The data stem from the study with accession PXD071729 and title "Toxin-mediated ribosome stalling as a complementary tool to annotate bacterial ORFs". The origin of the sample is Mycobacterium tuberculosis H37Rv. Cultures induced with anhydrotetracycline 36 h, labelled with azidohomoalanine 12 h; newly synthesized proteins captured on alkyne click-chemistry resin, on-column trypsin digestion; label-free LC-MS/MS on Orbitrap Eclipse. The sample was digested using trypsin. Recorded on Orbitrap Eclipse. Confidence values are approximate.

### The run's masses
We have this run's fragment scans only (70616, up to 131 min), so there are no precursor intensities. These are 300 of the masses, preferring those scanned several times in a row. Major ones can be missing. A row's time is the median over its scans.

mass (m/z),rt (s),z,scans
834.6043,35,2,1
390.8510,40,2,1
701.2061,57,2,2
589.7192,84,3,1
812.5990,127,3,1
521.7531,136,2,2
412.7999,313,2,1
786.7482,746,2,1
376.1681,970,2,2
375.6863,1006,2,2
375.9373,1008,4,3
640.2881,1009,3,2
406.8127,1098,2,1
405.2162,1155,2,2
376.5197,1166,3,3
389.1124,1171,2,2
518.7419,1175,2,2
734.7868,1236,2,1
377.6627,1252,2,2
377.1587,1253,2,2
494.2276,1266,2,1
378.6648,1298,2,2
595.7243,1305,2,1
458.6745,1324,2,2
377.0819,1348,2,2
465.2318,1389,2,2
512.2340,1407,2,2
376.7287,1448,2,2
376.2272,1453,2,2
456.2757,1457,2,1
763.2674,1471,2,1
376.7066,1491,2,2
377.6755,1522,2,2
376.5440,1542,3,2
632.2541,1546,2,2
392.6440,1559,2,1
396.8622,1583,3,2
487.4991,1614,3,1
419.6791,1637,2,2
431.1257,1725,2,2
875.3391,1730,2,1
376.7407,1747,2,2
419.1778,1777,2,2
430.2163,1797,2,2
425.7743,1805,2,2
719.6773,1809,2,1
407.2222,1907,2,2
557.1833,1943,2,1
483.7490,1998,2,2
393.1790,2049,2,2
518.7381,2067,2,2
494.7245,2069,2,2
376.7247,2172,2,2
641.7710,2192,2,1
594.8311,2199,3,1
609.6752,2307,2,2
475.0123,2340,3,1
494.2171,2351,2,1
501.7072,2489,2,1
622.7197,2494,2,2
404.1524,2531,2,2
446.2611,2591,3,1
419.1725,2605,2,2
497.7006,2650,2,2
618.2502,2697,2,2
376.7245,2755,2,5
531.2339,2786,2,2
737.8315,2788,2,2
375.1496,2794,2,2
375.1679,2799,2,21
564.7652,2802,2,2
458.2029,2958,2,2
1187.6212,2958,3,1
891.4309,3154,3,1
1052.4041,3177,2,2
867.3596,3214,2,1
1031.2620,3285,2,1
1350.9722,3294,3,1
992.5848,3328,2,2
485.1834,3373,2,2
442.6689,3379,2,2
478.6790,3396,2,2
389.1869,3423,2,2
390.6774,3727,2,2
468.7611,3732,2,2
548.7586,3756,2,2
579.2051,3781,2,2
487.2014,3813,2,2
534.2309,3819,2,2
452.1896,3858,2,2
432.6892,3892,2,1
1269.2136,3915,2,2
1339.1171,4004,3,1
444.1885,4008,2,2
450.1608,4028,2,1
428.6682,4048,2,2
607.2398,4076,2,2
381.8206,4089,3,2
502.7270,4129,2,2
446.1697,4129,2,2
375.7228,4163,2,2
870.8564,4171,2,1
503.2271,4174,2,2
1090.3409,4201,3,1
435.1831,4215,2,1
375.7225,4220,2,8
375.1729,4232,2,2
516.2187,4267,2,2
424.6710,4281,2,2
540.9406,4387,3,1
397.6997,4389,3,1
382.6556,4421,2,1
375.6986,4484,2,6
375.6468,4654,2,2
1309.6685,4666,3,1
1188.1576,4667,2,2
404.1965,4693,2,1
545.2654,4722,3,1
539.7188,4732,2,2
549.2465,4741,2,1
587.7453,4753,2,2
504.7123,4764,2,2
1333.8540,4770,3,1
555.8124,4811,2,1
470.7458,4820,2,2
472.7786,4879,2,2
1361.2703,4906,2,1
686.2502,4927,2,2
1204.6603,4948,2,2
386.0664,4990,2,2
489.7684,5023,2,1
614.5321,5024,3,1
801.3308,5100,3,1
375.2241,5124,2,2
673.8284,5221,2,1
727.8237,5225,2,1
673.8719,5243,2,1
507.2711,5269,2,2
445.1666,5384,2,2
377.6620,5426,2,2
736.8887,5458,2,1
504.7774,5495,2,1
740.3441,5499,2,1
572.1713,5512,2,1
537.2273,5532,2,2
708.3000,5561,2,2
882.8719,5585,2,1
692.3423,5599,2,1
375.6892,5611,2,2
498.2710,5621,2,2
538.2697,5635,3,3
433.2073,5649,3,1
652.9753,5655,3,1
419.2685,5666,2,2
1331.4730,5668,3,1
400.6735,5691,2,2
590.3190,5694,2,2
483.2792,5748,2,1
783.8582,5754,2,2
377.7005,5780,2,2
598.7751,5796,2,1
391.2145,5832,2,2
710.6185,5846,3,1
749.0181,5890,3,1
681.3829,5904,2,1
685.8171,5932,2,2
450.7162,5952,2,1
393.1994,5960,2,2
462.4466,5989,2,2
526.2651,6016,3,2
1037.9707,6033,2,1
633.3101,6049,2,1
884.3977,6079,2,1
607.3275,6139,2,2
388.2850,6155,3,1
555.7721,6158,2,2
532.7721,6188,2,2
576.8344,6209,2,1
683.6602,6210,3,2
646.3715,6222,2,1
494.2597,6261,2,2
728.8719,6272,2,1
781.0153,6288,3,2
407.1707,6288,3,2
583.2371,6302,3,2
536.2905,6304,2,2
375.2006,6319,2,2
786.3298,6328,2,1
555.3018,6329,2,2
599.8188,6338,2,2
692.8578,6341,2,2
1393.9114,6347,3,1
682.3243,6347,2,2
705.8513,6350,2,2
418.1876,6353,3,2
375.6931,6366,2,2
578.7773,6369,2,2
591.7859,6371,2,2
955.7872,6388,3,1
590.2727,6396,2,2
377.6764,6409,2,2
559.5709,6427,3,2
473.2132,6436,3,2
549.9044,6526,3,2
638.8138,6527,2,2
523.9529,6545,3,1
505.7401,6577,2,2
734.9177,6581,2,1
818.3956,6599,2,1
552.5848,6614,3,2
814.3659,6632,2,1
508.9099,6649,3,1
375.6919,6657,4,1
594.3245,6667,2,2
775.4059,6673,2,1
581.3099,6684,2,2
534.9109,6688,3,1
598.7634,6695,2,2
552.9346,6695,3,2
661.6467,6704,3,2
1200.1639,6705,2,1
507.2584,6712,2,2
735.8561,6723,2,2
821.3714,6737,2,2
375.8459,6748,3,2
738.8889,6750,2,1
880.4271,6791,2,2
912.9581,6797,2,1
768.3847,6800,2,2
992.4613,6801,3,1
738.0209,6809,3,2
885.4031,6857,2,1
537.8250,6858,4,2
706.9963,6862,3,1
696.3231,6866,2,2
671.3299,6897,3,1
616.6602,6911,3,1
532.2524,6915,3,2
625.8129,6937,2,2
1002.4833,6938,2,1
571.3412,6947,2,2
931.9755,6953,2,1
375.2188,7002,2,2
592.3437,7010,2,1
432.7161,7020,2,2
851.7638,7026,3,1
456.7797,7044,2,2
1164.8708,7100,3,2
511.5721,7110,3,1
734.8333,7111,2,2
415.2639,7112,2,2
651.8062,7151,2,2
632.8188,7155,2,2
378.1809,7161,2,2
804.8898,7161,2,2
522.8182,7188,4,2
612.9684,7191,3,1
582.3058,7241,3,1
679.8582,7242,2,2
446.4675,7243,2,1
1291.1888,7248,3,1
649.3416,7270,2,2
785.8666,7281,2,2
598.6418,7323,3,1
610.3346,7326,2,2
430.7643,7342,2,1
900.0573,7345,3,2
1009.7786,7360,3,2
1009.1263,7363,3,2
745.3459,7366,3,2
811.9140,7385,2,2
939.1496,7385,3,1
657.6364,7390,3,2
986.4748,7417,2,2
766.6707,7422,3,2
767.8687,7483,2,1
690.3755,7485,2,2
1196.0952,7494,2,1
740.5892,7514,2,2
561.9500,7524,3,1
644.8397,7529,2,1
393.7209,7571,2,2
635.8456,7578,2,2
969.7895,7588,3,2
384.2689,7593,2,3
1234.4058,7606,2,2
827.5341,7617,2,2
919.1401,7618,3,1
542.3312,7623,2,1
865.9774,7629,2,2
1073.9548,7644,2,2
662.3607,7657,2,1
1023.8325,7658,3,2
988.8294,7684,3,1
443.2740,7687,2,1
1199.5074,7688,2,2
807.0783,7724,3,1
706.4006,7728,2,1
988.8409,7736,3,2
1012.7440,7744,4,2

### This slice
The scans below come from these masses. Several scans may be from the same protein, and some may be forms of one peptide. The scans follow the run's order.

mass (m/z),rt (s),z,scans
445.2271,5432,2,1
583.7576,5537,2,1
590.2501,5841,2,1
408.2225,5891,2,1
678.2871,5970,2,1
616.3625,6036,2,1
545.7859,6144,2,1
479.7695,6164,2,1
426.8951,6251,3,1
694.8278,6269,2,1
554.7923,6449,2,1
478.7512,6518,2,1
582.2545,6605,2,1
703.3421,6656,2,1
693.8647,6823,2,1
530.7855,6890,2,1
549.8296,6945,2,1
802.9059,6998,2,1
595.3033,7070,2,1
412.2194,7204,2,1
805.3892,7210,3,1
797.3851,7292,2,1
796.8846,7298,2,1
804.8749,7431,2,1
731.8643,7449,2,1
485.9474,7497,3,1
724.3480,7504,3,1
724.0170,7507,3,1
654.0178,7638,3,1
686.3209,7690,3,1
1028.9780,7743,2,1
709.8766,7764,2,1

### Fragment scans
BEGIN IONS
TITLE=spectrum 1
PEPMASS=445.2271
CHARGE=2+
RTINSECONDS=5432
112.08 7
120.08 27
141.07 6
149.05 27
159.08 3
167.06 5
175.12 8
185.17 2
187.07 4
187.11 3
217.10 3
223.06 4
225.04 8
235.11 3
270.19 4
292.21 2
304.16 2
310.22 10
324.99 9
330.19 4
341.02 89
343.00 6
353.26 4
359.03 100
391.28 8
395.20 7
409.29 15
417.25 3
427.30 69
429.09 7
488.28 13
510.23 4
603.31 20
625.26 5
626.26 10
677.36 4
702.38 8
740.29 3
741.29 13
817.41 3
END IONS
Putative peptide: ADVDAIER as its M+1 isotope
Match confidence: fairly high
Identified fragments: 159.08 a2 | 175.12 y1 | 187.07 b2 | 304.16 y2 | 417.25 y3 | 488.28 y4 | 603.31 y5 | 702.38 y6 | 817.41 y7
Likely also present: FDDDYGR/2 at m/z 444.18, with 395.20 y3 | 510.23 y4 | 625.26 y5 | 740.29 y6

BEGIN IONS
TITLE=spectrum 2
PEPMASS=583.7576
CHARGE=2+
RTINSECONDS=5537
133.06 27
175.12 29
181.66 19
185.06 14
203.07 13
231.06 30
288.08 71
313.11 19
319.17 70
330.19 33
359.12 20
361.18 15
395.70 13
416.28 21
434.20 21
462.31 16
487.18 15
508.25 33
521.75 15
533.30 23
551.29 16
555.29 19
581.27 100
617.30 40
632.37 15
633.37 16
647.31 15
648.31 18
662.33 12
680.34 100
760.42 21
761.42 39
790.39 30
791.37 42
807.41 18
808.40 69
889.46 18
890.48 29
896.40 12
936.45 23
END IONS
Putative peptide: DDGAQVFDGSR
Match confidence: high
Identified fragments: 175.12 y1 | 203.07 a2 | 231.06 b2 | 288.08 b3 | 319.17 y3 | 359.12 b4 | 395.70 y7-H2O 2+ | 434.20 y4 | 487.18 b5 | 581.27 y5 | 662.33 y6-H2O | 680.34 y6 | 790.39 y7-H2O | 791.37 y7-NH3 | 808.40 y7 | 936.45 y9

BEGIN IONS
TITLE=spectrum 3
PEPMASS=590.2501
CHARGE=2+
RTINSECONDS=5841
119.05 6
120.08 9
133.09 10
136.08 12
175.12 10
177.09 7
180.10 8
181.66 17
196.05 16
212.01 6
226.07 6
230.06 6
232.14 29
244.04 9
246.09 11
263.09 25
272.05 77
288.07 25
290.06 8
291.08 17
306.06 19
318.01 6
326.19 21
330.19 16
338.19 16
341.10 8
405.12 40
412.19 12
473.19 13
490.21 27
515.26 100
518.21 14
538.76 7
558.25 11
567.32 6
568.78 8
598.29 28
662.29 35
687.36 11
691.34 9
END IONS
Putative peptide: C[+39.9949]FNIM[+15.9949]PADGR
Match confidence: medium
Identified fragments: 120.08 Imm-F | 175.12 y1 | 232.14 y2 | 263.09 a2 | 291.08 b2 | 405.12 b3 | 490.21 a4 | 515.26 y5 | 518.21 b4 | 558.25 precursor-CH4SO 2+ | 598.29 y6-CH4SO | 662.29 y6

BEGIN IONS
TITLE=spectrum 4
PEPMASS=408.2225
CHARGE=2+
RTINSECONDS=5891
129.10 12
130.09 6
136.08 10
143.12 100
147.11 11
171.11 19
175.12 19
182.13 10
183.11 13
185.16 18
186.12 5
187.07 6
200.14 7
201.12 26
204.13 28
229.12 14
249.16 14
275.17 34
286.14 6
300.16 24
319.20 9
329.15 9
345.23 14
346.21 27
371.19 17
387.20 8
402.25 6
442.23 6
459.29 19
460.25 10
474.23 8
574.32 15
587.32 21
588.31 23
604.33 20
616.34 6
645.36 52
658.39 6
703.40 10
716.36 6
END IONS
Putative peptide: QVGADLGR
Match confidence: fairly high
Identified fragments: 175.12 y1 | 200.14 a2 | 286.14 y6-NH3 2+ | 345.23 y3 | 442.23 y4-H2O | 460.25 y4 | 588.31 y6
Likely also present: AVADIAAGK/2 at m/z 408.23, with 147.11 y1 | 171.11 b2 | 204.13 y2 | 275.17 y3 | 346.21 y4 | 459.29 y5 | 574.32 y6 | 645.36 y7

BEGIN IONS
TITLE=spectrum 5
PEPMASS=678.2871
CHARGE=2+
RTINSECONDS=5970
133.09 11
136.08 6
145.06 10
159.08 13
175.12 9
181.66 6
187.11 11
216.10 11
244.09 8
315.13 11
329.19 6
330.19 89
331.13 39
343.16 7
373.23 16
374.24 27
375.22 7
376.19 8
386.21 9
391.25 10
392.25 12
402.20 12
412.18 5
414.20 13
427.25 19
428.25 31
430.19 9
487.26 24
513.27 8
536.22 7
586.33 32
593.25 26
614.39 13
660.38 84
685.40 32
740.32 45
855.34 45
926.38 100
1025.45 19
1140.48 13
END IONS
Putative peptide: SGADVADFGC[+57.0215]GSGR
Match confidence: high
Identified fragments: 145.06 b2 | 175.12 y1 | 216.10 b3 | 244.09 int GAD | 331.13 b4 | 343.16 int GADV | 376.19 y4 | 402.20 a5 | 412.18 b5-H2O | 430.19 b5 | 536.22 y5 | 593.25 y6 | 740.32 y7 | 855.34 y8 | 926.38 y9 | 1025.45 y10 | 1140.48 y11

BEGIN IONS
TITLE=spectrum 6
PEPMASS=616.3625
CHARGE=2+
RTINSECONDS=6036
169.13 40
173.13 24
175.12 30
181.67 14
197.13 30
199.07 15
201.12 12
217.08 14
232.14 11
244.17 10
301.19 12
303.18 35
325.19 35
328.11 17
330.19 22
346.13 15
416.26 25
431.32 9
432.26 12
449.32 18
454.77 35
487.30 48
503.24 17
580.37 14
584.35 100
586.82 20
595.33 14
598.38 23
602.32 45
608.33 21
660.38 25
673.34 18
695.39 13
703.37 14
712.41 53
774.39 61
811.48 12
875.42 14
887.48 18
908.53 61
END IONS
Putative peptide: [-17.0265]-QIVPVQPQLAR
Match confidence: high
Identified fragments: 175.12 y1 | 197.13 a2 | 325.19 int PVQ | 454.77 y8 2+ | 487.30 y4 | 584.35 y5 | 695.39 y6-NH3 | 712.41 y6 | 811.48 y7 | 908.53 y8
Likely also present: DTEITAVAC[+57.0215]PR/2 at m/z 616.80, with 217.08 b2 | 346.13 b3 | 503.24 y4 | 673.34 y6 | 774.39 y7 | 887.48 y8

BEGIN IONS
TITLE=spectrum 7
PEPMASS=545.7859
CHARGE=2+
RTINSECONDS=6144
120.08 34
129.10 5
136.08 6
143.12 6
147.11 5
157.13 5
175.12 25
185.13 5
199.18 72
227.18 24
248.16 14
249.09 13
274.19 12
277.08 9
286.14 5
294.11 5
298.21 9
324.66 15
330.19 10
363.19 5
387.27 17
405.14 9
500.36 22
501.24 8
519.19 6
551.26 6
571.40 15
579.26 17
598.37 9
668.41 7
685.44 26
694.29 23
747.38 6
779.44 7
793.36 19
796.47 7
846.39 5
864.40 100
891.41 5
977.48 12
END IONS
Putative peptide: IIAVDTDDTK
Match confidence: high
Identified fragments: 129.10 y1-H2O | 147.11 y1 | 157.13 int IA-CO | 185.13 int IA | 199.18 a2 | 227.18 b2 | 248.16 y2 | 286.14 int AVD | 298.21 b3 | 363.19 y3 | 579.26 y5 | 694.29 y6 | 793.36 y7 | 846.39 y8-H2O | 864.40 y8 | 977.48 y9

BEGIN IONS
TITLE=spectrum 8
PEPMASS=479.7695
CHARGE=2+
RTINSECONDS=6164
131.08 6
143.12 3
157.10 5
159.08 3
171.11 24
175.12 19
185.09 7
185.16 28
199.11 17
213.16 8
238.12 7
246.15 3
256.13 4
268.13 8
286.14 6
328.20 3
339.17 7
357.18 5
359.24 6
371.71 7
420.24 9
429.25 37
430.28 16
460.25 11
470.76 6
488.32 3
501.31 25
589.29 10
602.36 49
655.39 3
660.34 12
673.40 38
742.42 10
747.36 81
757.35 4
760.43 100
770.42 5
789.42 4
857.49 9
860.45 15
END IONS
Putative peptide: TPSATAALAR
Match confidence: high
Identified fragments: 131.08 int SA-CO | 157.10 int PS-CO | 159.08 int SA | 171.11 a2 | 175.12 y1 | 185.09 int PS | 199.11 b2 | 238.12 int PSA-H2O | 246.15 y2 | 256.13 int PSA | 268.13 b3-H2O | 286.14 b3 | 328.20 y7-H2O 2+ | 339.17 b4-H2O | 357.18 b4 | 359.24 y3 | 371.71 y8-H2O 2+ | 420.24 y9-H2O 2+ | 429.25 y9 2+ | 430.28 y4 | 470.76 precursor-H2O 2+ | 501.31 y5 | 602.36 y6 | 655.39 y7-H2O | 673.40 y7 | 742.42 y8-H2O | 760.43 y8 | 857.49 y9
Likely also present: VLSAEAVDR/2 at m/z 480.26, with 213.16 b2 | 460.25 y4 | 589.29 y5 | 747.36 y7 | 860.45 y8

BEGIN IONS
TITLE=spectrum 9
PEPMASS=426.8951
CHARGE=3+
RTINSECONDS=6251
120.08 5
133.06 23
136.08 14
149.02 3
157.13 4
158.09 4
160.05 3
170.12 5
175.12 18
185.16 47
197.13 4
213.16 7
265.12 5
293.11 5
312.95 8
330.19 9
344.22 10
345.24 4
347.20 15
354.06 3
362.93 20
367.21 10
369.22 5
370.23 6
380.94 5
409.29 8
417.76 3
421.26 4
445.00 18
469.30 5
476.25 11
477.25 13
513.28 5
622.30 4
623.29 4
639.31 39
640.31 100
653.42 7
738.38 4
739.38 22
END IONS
Putative peptide: unidentified

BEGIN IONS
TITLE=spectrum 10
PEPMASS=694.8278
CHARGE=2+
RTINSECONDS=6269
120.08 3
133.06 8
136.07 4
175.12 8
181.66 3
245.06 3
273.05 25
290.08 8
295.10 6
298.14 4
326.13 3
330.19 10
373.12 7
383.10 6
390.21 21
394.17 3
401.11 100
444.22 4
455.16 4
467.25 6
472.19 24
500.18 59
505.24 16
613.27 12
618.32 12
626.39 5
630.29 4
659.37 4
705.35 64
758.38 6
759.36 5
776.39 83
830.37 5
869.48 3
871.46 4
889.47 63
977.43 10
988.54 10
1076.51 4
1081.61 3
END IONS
Putative peptide: C[+39.9949]EQVLASIDTNR
Match confidence: medium
Identified fragments: 175.12 y1 | 245.06 a2 | 273.05 b2 | 373.12 a3 | 383.10 b3-H2O | 390.21 y3 | 401.11 b3 | 472.19 a4 | 500.18 b4 | 505.24 y4 | 613.27 b5 | 618.32 y5 | 705.35 y6 | 758.38 y7-H2O | 776.39 y7 | 871.46 y8-H2O | 889.47 y8 | 988.54 y9

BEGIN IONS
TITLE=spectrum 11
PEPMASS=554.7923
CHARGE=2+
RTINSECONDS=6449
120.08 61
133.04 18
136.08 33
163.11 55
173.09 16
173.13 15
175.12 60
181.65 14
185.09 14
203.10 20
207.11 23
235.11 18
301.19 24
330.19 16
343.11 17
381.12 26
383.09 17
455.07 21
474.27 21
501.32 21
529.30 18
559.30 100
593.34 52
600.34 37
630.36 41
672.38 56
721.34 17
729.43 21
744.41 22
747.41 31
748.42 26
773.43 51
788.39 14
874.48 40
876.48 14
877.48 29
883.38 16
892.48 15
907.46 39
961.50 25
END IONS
Putative peptide: FSTTIGNVNR
Match confidence: high
Identified fragments: 120.08 Imm-F | 175.12 y1 | 207.11 a2 | 235.11 b2 | 559.30 y5 | 672.38 y6 | 773.43 y7 | 874.48 y8 | 961.50 y9

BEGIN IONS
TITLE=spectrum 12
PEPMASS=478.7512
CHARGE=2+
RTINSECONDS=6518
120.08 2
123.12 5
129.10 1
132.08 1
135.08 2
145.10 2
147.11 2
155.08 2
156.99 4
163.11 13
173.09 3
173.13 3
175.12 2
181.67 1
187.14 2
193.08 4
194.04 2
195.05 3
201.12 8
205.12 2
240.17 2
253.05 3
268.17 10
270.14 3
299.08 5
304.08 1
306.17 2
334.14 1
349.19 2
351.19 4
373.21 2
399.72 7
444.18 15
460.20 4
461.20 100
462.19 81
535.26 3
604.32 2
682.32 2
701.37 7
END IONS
Putative peptide: SAPPGPFQR
Match confidence: fairly high
Identified fragments: 120.08 Imm-F | 175.12 y1 | 351.19 y6 2+ | 399.72 y7 2+ | 604.32 y5 | 701.37 y6

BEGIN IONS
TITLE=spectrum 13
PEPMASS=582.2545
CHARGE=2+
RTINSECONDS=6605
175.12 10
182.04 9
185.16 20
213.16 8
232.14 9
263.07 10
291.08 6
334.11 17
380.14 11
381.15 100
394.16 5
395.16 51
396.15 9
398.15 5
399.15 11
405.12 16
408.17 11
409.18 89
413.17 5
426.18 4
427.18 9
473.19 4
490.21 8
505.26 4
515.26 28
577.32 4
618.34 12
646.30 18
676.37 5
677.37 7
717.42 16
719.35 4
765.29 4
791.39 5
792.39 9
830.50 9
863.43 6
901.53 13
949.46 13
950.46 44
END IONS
Putative peptide: C[+39.9949]FNIMPADGR
Match confidence: low
Identified fragments: 175.12 y1 | 232.14 y2 | 291.08 b2 | 405.12 b3 | 515.26 y5 | 646.30 y6

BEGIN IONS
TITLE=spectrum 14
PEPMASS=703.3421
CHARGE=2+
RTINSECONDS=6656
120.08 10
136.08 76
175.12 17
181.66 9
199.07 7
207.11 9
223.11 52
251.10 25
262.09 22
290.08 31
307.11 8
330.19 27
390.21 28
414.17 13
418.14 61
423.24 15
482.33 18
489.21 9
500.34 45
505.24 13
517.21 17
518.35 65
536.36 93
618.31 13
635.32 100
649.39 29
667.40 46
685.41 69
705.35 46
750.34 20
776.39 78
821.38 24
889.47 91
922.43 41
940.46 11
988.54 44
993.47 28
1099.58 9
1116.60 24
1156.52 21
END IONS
Putative peptide: C[+57.0215]EQVLASIDTNR
Match confidence: high
Identified fragments: 175.12 y1 | 262.09 a2 | 290.08 b2 | 390.21 y3 | 418.14 b3 | 489.21 a4 | 505.24 y4 | 517.21 b4 | 705.35 y6 | 776.39 y7 | 889.47 y8 | 988.54 y9 | 1099.58 y10-NH3 | 1116.60 y10
Likely also present: SYYATADPDTFR/2 at m/z 703.81, with 251.10 b2 | 414.17 b3 | 423.24 y3 | 635.32 y5 | 750.34 y6 | 821.38 y7 | 922.43 y8 | 993.47 y9 | 1156.52 y10

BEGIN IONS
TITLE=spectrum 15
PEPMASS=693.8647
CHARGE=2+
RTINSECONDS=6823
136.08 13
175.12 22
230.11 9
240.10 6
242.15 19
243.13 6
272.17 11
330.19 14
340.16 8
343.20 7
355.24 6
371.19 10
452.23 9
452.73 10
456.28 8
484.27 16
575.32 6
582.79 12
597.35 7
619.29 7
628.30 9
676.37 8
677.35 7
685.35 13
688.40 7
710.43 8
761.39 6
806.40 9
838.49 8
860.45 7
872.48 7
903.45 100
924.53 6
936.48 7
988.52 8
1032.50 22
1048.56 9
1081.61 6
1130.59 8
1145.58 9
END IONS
Putative peptide: AGILEPSETSQVR
Match confidence: fairly high
Identified fragments: 175.12 y1 | 242.15 b3 | 243.13 int LE | 355.24 b4 | 452.23 y8 2+ | 452.73 y8 2+ M+1 | 685.35 precursor-NH3 2+ | 806.40 y7 | 903.45 y8 | 1032.50 y9 | 1145.58 y10

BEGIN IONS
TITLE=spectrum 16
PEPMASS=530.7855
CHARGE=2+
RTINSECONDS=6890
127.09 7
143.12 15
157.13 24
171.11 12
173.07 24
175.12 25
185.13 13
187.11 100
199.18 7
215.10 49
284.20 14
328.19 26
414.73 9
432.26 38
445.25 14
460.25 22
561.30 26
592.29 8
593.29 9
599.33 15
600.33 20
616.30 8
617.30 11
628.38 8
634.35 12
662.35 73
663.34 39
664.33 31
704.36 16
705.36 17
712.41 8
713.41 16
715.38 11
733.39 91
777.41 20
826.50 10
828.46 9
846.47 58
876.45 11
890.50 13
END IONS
Putative peptide: DVLATTGLDR
Match confidence: high
Identified fragments: 143.12 int GL-CO | 157.13 int LA-CO | 171.11 int GL | 175.12 y1 | 185.13 int LA | 187.11 a2 | 215.10 b2 | 284.20 int VLA | 328.19 b3 | 414.73 y8-H2O 2+ | 460.25 y4 | 561.30 y5 | 662.35 y6 | 715.38 y7-H2O | 733.39 y7 | 828.46 y8-H2O | 846.47 y8

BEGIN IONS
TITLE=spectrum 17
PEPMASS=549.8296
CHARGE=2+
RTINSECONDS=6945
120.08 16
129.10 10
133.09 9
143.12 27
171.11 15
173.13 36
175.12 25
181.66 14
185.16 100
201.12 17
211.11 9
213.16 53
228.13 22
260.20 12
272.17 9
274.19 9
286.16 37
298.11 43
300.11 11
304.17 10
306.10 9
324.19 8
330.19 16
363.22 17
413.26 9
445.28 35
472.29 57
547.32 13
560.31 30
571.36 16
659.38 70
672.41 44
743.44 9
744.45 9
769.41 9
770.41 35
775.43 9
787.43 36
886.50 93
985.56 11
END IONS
Putative peptide: IVVQVDGQLK
Match confidence: high
Identified fragments: 129.10 y1-H2O | 185.16 a2 | 213.16 b2 | 228.13 int VQ | 260.20 y2 | 330.19 y6 2+ | 445.28 y4 | 560.31 y5 | 659.38 y6 | 770.41 y7-NH3 | 787.43 y7 | 886.50 y8

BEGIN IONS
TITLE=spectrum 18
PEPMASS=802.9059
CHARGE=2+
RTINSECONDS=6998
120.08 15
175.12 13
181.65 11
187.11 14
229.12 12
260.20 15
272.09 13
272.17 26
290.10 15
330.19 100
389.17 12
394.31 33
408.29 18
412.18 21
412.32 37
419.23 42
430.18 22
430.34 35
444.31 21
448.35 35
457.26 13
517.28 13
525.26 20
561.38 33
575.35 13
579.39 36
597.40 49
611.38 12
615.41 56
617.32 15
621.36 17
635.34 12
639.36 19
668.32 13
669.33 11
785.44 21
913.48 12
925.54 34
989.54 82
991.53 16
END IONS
Putative peptide: LDVWNASAQVSSDVL as its M+1 isotope
Match confidence: low
Identified fragments: 229.12 b2

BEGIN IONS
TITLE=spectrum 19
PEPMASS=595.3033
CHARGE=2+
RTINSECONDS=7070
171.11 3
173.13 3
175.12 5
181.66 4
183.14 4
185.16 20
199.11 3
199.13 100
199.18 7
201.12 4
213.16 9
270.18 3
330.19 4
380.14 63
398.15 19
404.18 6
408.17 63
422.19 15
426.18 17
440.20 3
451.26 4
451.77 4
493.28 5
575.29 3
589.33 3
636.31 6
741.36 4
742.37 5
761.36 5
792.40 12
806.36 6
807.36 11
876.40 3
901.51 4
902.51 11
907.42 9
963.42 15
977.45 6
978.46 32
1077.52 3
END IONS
Putative peptide: ILSDWSGQQR
Match confidence: fairly high
Identified fragments: 175.12 y1 | 199.18 a2 | 575.29 y5 | 741.36 b7-H2O | 761.36 y6 | 876.40 y7 | 963.42 y8
Likely also present: LVADGVEQFGR/2 at m/z 595.81, with 213.16 b2 | 636.31 y5 | 792.40 y7 | 907.42 y8 | 978.46 y9 | 1077.52 y10

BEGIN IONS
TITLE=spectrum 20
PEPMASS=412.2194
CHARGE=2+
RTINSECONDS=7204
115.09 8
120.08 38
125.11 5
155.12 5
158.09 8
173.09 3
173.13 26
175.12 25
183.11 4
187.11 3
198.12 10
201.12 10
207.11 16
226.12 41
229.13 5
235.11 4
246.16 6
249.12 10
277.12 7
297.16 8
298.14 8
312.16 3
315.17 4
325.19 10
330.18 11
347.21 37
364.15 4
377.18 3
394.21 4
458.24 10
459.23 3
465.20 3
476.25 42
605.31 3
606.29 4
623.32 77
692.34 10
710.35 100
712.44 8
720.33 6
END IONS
Putative peptide: LSFETAR
Match confidence: high
Identified fragments: 120.08 Imm-F | 158.09 y1-NH3 | 173.09 int TA | 173.13 a2 | 175.12 y1 | 183.11 b2-H2O | 201.12 b2 | 207.11 int SF-CO | 229.13 y2-NH3 | 235.11 int SF | 246.16 y2 | 249.12 int FE-CO | 277.12 int FE | 312.16 y5 2+ | 330.18 b3-H2O | 347.21 y3 | 364.15 int SFE | 458.24 y4-H2O | 459.23 b4-H2O | 465.20 int SFET | 476.25 y4 | 605.31 y5-H2O | 606.29 y5-NH3 | 623.32 y5 | 692.34 y6-H2O | 710.35 y6

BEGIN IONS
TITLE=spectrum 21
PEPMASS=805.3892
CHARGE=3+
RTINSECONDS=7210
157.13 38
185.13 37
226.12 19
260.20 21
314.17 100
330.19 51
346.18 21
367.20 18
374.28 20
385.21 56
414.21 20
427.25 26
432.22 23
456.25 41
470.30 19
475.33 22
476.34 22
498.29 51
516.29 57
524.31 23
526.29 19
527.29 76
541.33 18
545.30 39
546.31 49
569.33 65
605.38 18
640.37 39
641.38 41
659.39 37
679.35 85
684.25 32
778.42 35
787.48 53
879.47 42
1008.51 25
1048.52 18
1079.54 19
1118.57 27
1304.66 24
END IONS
Putative peptide: AIEIPDGSPDDPGAAETVYGLGNR
Match confidence: high
Identified fragments: 157.13 a2 | 185.13 b2 | 226.12 int PGA | 314.17 b3 | 346.18 y3 | 427.25 b4 | 516.29 y5 | 524.31 b5 | 679.35 y6 | 778.42 y7 | 879.47 y8 | 1008.51 y9 | 1079.54 y10 | 1304.66 y13

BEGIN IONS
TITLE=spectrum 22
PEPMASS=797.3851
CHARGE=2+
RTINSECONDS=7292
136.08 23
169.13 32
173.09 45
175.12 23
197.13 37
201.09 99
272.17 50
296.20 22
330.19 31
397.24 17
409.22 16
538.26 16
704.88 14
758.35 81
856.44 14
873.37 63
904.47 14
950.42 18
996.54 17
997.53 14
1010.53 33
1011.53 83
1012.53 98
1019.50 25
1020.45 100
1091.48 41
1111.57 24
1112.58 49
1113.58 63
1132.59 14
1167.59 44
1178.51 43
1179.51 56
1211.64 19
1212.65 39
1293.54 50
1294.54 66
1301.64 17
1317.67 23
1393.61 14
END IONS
Putative peptide: M[+15.9949]QGQLDTELSELGR as its M+1 isotope
Match confidence: fairly high
Identified fragments: 175.12 y1 | 904.47 y8 | 1019.50 y9 | 1132.59 y10 | 1317.67 y12

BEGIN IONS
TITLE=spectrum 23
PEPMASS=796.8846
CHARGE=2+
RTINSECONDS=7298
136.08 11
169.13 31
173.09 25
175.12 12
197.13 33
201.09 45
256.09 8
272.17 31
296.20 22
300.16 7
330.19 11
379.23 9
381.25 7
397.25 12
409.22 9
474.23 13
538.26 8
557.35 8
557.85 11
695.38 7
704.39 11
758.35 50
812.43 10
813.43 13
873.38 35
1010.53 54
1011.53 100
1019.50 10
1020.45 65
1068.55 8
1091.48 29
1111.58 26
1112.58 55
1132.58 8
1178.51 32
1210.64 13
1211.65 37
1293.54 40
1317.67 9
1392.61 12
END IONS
Putative peptide: M[+15.9949]QGQLDTELSELGR
Match confidence: fairly high
Identified fragments: 175.12 y1 | 1019.50 y9 | 1132.58 y10 | 1317.67 y12
Likely also present: AEVDSAFDGYEFSR/2 at m/z 796.85, with 201.09 b2 | 300.16 b3 | 409.22 y3 | 538.26 y4 | 758.35 y6 | 873.38 y7 | 1020.45 y8 | 1091.48 y9 | 1178.51 y10 | 1293.54 y11 | 1392.61 y12

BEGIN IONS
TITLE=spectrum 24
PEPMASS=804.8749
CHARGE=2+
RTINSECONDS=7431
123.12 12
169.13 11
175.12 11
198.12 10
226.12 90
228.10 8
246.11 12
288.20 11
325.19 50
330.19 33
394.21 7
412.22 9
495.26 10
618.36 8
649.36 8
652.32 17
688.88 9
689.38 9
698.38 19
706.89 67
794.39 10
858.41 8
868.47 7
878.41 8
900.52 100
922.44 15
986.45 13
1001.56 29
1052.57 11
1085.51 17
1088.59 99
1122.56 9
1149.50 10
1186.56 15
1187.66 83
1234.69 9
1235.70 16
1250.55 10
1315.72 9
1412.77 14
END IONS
Putative peptide: SGTLTYQM[+15.9949]M[+15.9949]FELR
Match confidence: fairly high
Identified fragments: 175.12 y1 | 228.10 b3-H2O | 246.11 b3 | 288.20 y2 | 794.39 y6-CH4SO | 922.44 y7-CH4SO | 1085.51 y8-CH4SO | 1149.50 y8 | 1186.56 y9-CH4SO | 1250.55 y9

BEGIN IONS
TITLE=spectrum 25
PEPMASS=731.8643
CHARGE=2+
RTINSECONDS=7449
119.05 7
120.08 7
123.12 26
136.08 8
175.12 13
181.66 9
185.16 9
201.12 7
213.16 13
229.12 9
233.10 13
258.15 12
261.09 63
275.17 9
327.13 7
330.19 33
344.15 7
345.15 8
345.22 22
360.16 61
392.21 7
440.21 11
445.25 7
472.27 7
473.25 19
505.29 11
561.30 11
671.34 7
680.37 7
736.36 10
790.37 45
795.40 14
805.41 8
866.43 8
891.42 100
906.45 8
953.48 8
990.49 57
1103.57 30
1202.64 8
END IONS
Putative peptide: MEVLVTGGDTDLGR
Match confidence: high
Identified fragments: 175.12 y1 | 185.16 int VL-CO | 201.12 int VT | 213.16 int VL | 229.12 int EV | 233.10 a2 | 258.15 int VTG | 261.09 b2 | 345.22 y3 | 360.16 b3 | 445.25 a4 | 473.25 b4 | 561.30 y5 | 790.37 y8 | 891.42 y9 | 990.49 y10 | 1103.57 y11 | 1202.64 y12

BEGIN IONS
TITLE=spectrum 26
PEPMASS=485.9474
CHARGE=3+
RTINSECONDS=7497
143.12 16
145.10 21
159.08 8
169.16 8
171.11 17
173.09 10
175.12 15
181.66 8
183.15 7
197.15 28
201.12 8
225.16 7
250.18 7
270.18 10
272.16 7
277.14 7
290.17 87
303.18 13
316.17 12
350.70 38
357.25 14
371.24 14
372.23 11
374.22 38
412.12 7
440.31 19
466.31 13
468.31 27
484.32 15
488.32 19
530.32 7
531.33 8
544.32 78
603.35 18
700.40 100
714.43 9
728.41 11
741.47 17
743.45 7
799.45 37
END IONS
Putative peptide: VAVITGGGSGIGLAAGR
Match confidence: fairly high
Identified fragments: 143.12 a2 | 171.11 b2 | 175.12 y1 | 270.18 b3 | 272.16 int ITG | 303.18 y3 | 374.22 y4 | 544.32 y6 | 714.43 y8

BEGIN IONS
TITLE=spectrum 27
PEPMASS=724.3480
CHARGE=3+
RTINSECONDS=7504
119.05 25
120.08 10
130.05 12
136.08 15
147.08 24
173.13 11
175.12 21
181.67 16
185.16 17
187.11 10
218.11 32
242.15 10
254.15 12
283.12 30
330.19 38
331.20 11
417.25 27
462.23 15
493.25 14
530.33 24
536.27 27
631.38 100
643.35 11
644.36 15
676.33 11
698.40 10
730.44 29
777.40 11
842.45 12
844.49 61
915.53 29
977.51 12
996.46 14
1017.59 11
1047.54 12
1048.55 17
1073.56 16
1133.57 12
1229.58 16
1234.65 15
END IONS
Putative peptide: YGLQTMC[+57.0215]EGGGTANVTIIER as its M+1 isotope
Match confidence: fairly high
Identified fragments: 136.08 Imm-Y | 175.12 y1 | 417.25 y3 | 462.23 b4 | 530.33 y4 | 631.38 y5 | 730.44 y6 | 844.49 y7 | 915.53 y8

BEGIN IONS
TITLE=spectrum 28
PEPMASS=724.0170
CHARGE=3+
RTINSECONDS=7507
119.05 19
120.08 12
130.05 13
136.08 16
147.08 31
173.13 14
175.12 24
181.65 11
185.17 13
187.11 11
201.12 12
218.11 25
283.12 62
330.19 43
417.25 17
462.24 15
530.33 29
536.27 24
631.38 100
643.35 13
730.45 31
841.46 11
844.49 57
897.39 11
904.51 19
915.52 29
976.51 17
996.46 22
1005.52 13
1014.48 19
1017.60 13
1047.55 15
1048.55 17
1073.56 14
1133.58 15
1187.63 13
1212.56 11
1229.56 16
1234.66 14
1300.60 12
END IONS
Putative peptide: YGLQTMC[+57.0215]EGGGTANVTIIER
Match confidence: fairly high
Identified fragments: 136.08 Imm-Y | 175.12 y1 | 417.25 y3 | 462.24 b4 | 530.33 y4 | 631.38 y5 | 730.45 y6 | 844.49 y7 | 915.52 y8 | 1187.63 y12

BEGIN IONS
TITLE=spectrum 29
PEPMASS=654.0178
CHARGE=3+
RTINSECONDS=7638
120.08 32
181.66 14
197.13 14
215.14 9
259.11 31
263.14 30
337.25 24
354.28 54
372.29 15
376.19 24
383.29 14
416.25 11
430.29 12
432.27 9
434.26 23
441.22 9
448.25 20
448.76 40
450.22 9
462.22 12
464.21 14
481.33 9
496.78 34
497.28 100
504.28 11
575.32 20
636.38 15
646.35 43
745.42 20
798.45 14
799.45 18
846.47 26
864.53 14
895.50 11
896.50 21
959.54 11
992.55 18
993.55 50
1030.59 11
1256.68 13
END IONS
Putative peptide: [+42.0106]-SFVITNPEALTVAATEVR
Match confidence: high
Identified fragments: 120.08 Imm-F | 259.11 b2-H2O | 376.19 b3 | 504.28 y4 | 575.32 y5 | 646.35 y6 | 745.42 y7 | 846.47 y8 | 959.54 y9 | 1030.59 y10 | 1256.68 y12

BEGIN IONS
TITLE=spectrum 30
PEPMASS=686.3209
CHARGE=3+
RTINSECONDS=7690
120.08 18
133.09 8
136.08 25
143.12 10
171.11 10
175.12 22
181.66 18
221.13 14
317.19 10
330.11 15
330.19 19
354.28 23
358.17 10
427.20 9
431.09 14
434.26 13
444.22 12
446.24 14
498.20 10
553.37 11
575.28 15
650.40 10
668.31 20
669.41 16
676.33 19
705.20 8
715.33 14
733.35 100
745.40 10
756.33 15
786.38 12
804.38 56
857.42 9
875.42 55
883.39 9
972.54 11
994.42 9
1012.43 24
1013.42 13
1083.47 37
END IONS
Putative peptide: FTGIDFSDEAVAAGTEEAAR
Match confidence: high
Identified fragments: 120.08 Imm-F | 143.12 int GI-CO | 171.11 int GI | 175.12 y1 | 221.13 a2 | 317.19 y3 | 358.17 y7-H2O 2+ | 446.24 y4 | 575.28 y5 | 676.33 y6 | 715.33 y7-H2O | 733.35 y7 | 786.38 y8-H2O | 804.38 y8 | 857.42 y9-H2O | 875.42 y9 | 883.39 b8 | 994.42 b9-H2O | 1012.43 b9 | 1083.47 b10

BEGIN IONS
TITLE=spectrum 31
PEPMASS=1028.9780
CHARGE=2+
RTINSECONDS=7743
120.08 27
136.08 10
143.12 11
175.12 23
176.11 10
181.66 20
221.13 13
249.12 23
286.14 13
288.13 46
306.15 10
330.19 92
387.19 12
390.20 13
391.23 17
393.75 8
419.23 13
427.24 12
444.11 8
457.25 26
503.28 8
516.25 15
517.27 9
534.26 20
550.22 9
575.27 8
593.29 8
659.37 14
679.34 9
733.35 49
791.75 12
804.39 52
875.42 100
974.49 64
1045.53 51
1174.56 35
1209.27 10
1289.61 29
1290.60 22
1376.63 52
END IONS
Same neutral mass as scan 30, in a different charge state. The peaks in common include scan 30's y1, y5, y7, y8 and y9.
Putative peptide: FTGIDFSDEAVAAGTEEAAR
Match confidence: high
Identified fragments: 120.08 Imm-F | 175.12 y1 | 221.13 a2 | 249.12 b2 | 286.14 int GID | 288.13 b3-H2O | 306.15 b3 | 387.19 int TGID | 391.23 a4 | 419.23 b4 | 516.25 b5-H2O | 534.26 b5 | 575.27 y5 | 733.35 y7 | 804.39 y8 | 875.42 y9 | 974.49 y10 | 1045.53 y11 | 1174.56 y12 | 1289.61 y13 | 1376.63 y14

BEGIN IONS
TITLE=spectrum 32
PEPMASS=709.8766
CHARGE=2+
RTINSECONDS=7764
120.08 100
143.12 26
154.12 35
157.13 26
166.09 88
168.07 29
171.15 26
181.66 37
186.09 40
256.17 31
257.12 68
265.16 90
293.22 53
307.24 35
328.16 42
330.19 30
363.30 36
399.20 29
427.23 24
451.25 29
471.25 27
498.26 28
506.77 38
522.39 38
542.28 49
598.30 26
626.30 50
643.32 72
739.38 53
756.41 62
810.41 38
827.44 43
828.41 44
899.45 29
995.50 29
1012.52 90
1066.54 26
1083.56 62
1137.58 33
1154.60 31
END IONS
Putative peptide: AALSNWIAGQAAVF
Match confidence: high
Identified fragments: 120.08 Imm-F | 166.09 y1 | 186.09 int GQ | 256.17 b3 | 257.12 int AGQ | 265.16 y2 | 328.16 int AGQA | 626.30 b6-NH3 | 643.32 b6 | 739.38 b7-NH3 | 756.41 b7 | 810.41 b8-NH3 | 827.44 b8 | 995.50 b10-NH3 | 1012.52 b10 | 1066.54 b11-NH3 | 1083.56 b11 | 1137.58 b12-NH3 | 1154.60 b12

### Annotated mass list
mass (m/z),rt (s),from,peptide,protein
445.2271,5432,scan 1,ADVDAIER as its M+1 isotope,ilvD
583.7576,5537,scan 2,DDGAQVFDGSR,Rv3400
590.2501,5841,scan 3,C[+39.9949]FNIM[+15.9949]PADGR (uncertain),"mmaA4, if the peptide is right"
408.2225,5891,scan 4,QVGADLGR,lipI
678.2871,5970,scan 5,SGADVADFGC[+57.0215]GSGR,Rv2258c
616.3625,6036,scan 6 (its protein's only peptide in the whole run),[-17.0265]-QIVPVQPQLAR,Conserved protein (O53287) (rests on one peptide)
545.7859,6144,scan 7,IIAVDTDDTK,mscR
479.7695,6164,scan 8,TPSATAALAR,sucD
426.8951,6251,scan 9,unknown,-
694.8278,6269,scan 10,C[+39.9949]EQVLASIDTNR (uncertain),"mmaA4, if the peptide is right"
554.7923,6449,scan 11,FSTTIGNVNR,gltB
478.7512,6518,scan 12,SAPPGPFQR,Rv3087
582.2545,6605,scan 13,C[+39.9949]FNIMPADGR (only a guess),"mmaA4, if the peptide is right"
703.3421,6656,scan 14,C[+57.0215]EQVLASIDTNR,mmaA4
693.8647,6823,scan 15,AGILEPSETSQVR,Rv0474
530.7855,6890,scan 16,DVLATTGLDR,Rv3400
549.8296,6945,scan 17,IVVQVDGQLK,gltB
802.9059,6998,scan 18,LDVWNASAQVSSDVL as its M+1 isotope (only a guess),"gpgP, if the peptide is right"
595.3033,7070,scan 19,ILSDWSGQQR,gltB
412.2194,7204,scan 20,LSFETAR,mmaA4
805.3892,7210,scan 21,AIEIPDGSPDDPGAAETVYGLGNR,Rv3400
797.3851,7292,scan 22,M[+15.9949]QGQLDTELSELGR as its M+1 isotope,gpgP
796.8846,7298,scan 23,M[+15.9949]QGQLDTELSELGR,gpgP
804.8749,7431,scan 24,SGTLTYQM[+15.9949]M[+15.9949]FELR,sucD
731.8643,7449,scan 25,MEVLVTGGDTDLGR,Rv1856c
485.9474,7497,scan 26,VAVITGGGSGIGLAAGR,Probable short-chain type dehydrogenase/reductase (I6Y1W3)
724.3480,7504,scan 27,YGLQTMC[+57.0215]EGGGTANVTIIER as its M+1 isotope,fadA6
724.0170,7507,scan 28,YGLQTMC[+57.0215]EGGGTANVTIIER,fadA6
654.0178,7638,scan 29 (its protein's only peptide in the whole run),[+42.0106]-SFVITNPEALTVAATEVR,PE25 (rests on one peptide)
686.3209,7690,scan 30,FTGIDFSDEAVAAGTEEAAR,Rv2258c
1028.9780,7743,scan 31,FTGIDFSDEAVAAGTEEAAR,Rv2258c
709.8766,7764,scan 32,AALSNWIAGQAAVF,Rv1856c

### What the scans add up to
- Scans 2, 16 and 21: 3 peptides of Beta-phosphoglucomutase (Rv3400, P9WKZ7). These scans cover residues 94-117, 128-138 and 162-171 of its 262 residues.
- Scans 5, 30 and 31: 2 peptides of S-adenosylmethionine-dependent methyltransferase Rv2258c (Rv2258c, O53532). These scans cover residues 171-184 and 198-217 of its 353 residues.
- Scans 8 and 24: 2 peptides of Succinate--CoA ligase [ADP-forming] subunit alpha (sucD, P9WGC7). These scans cover residues 168-180 and 288-297 of its 303 residues.
- Scans 11, 17 and 19: 3 peptides of Glutamate synthase [NADPH] large chain (gltB, P96218). These scans cover residues 1099-1108, 1268-1277 and 1481-1490 of its 1527 residues.
- Scans 14 and 20: 2 peptides of Hydroxymycolate synthase MmaA4 (mmaA4, Q79FX8). These scans cover residues 112-123 and 193-199 of its 301 residues. Scans 3, 10 and 13 may belong here too.
- Scans 25 and 32: 2 peptides of Putative oxidoreductase Rv1856c (Rv1856c, P9WGQ1). These scans cover residues 1-14 and 145-158 of its 223 residues.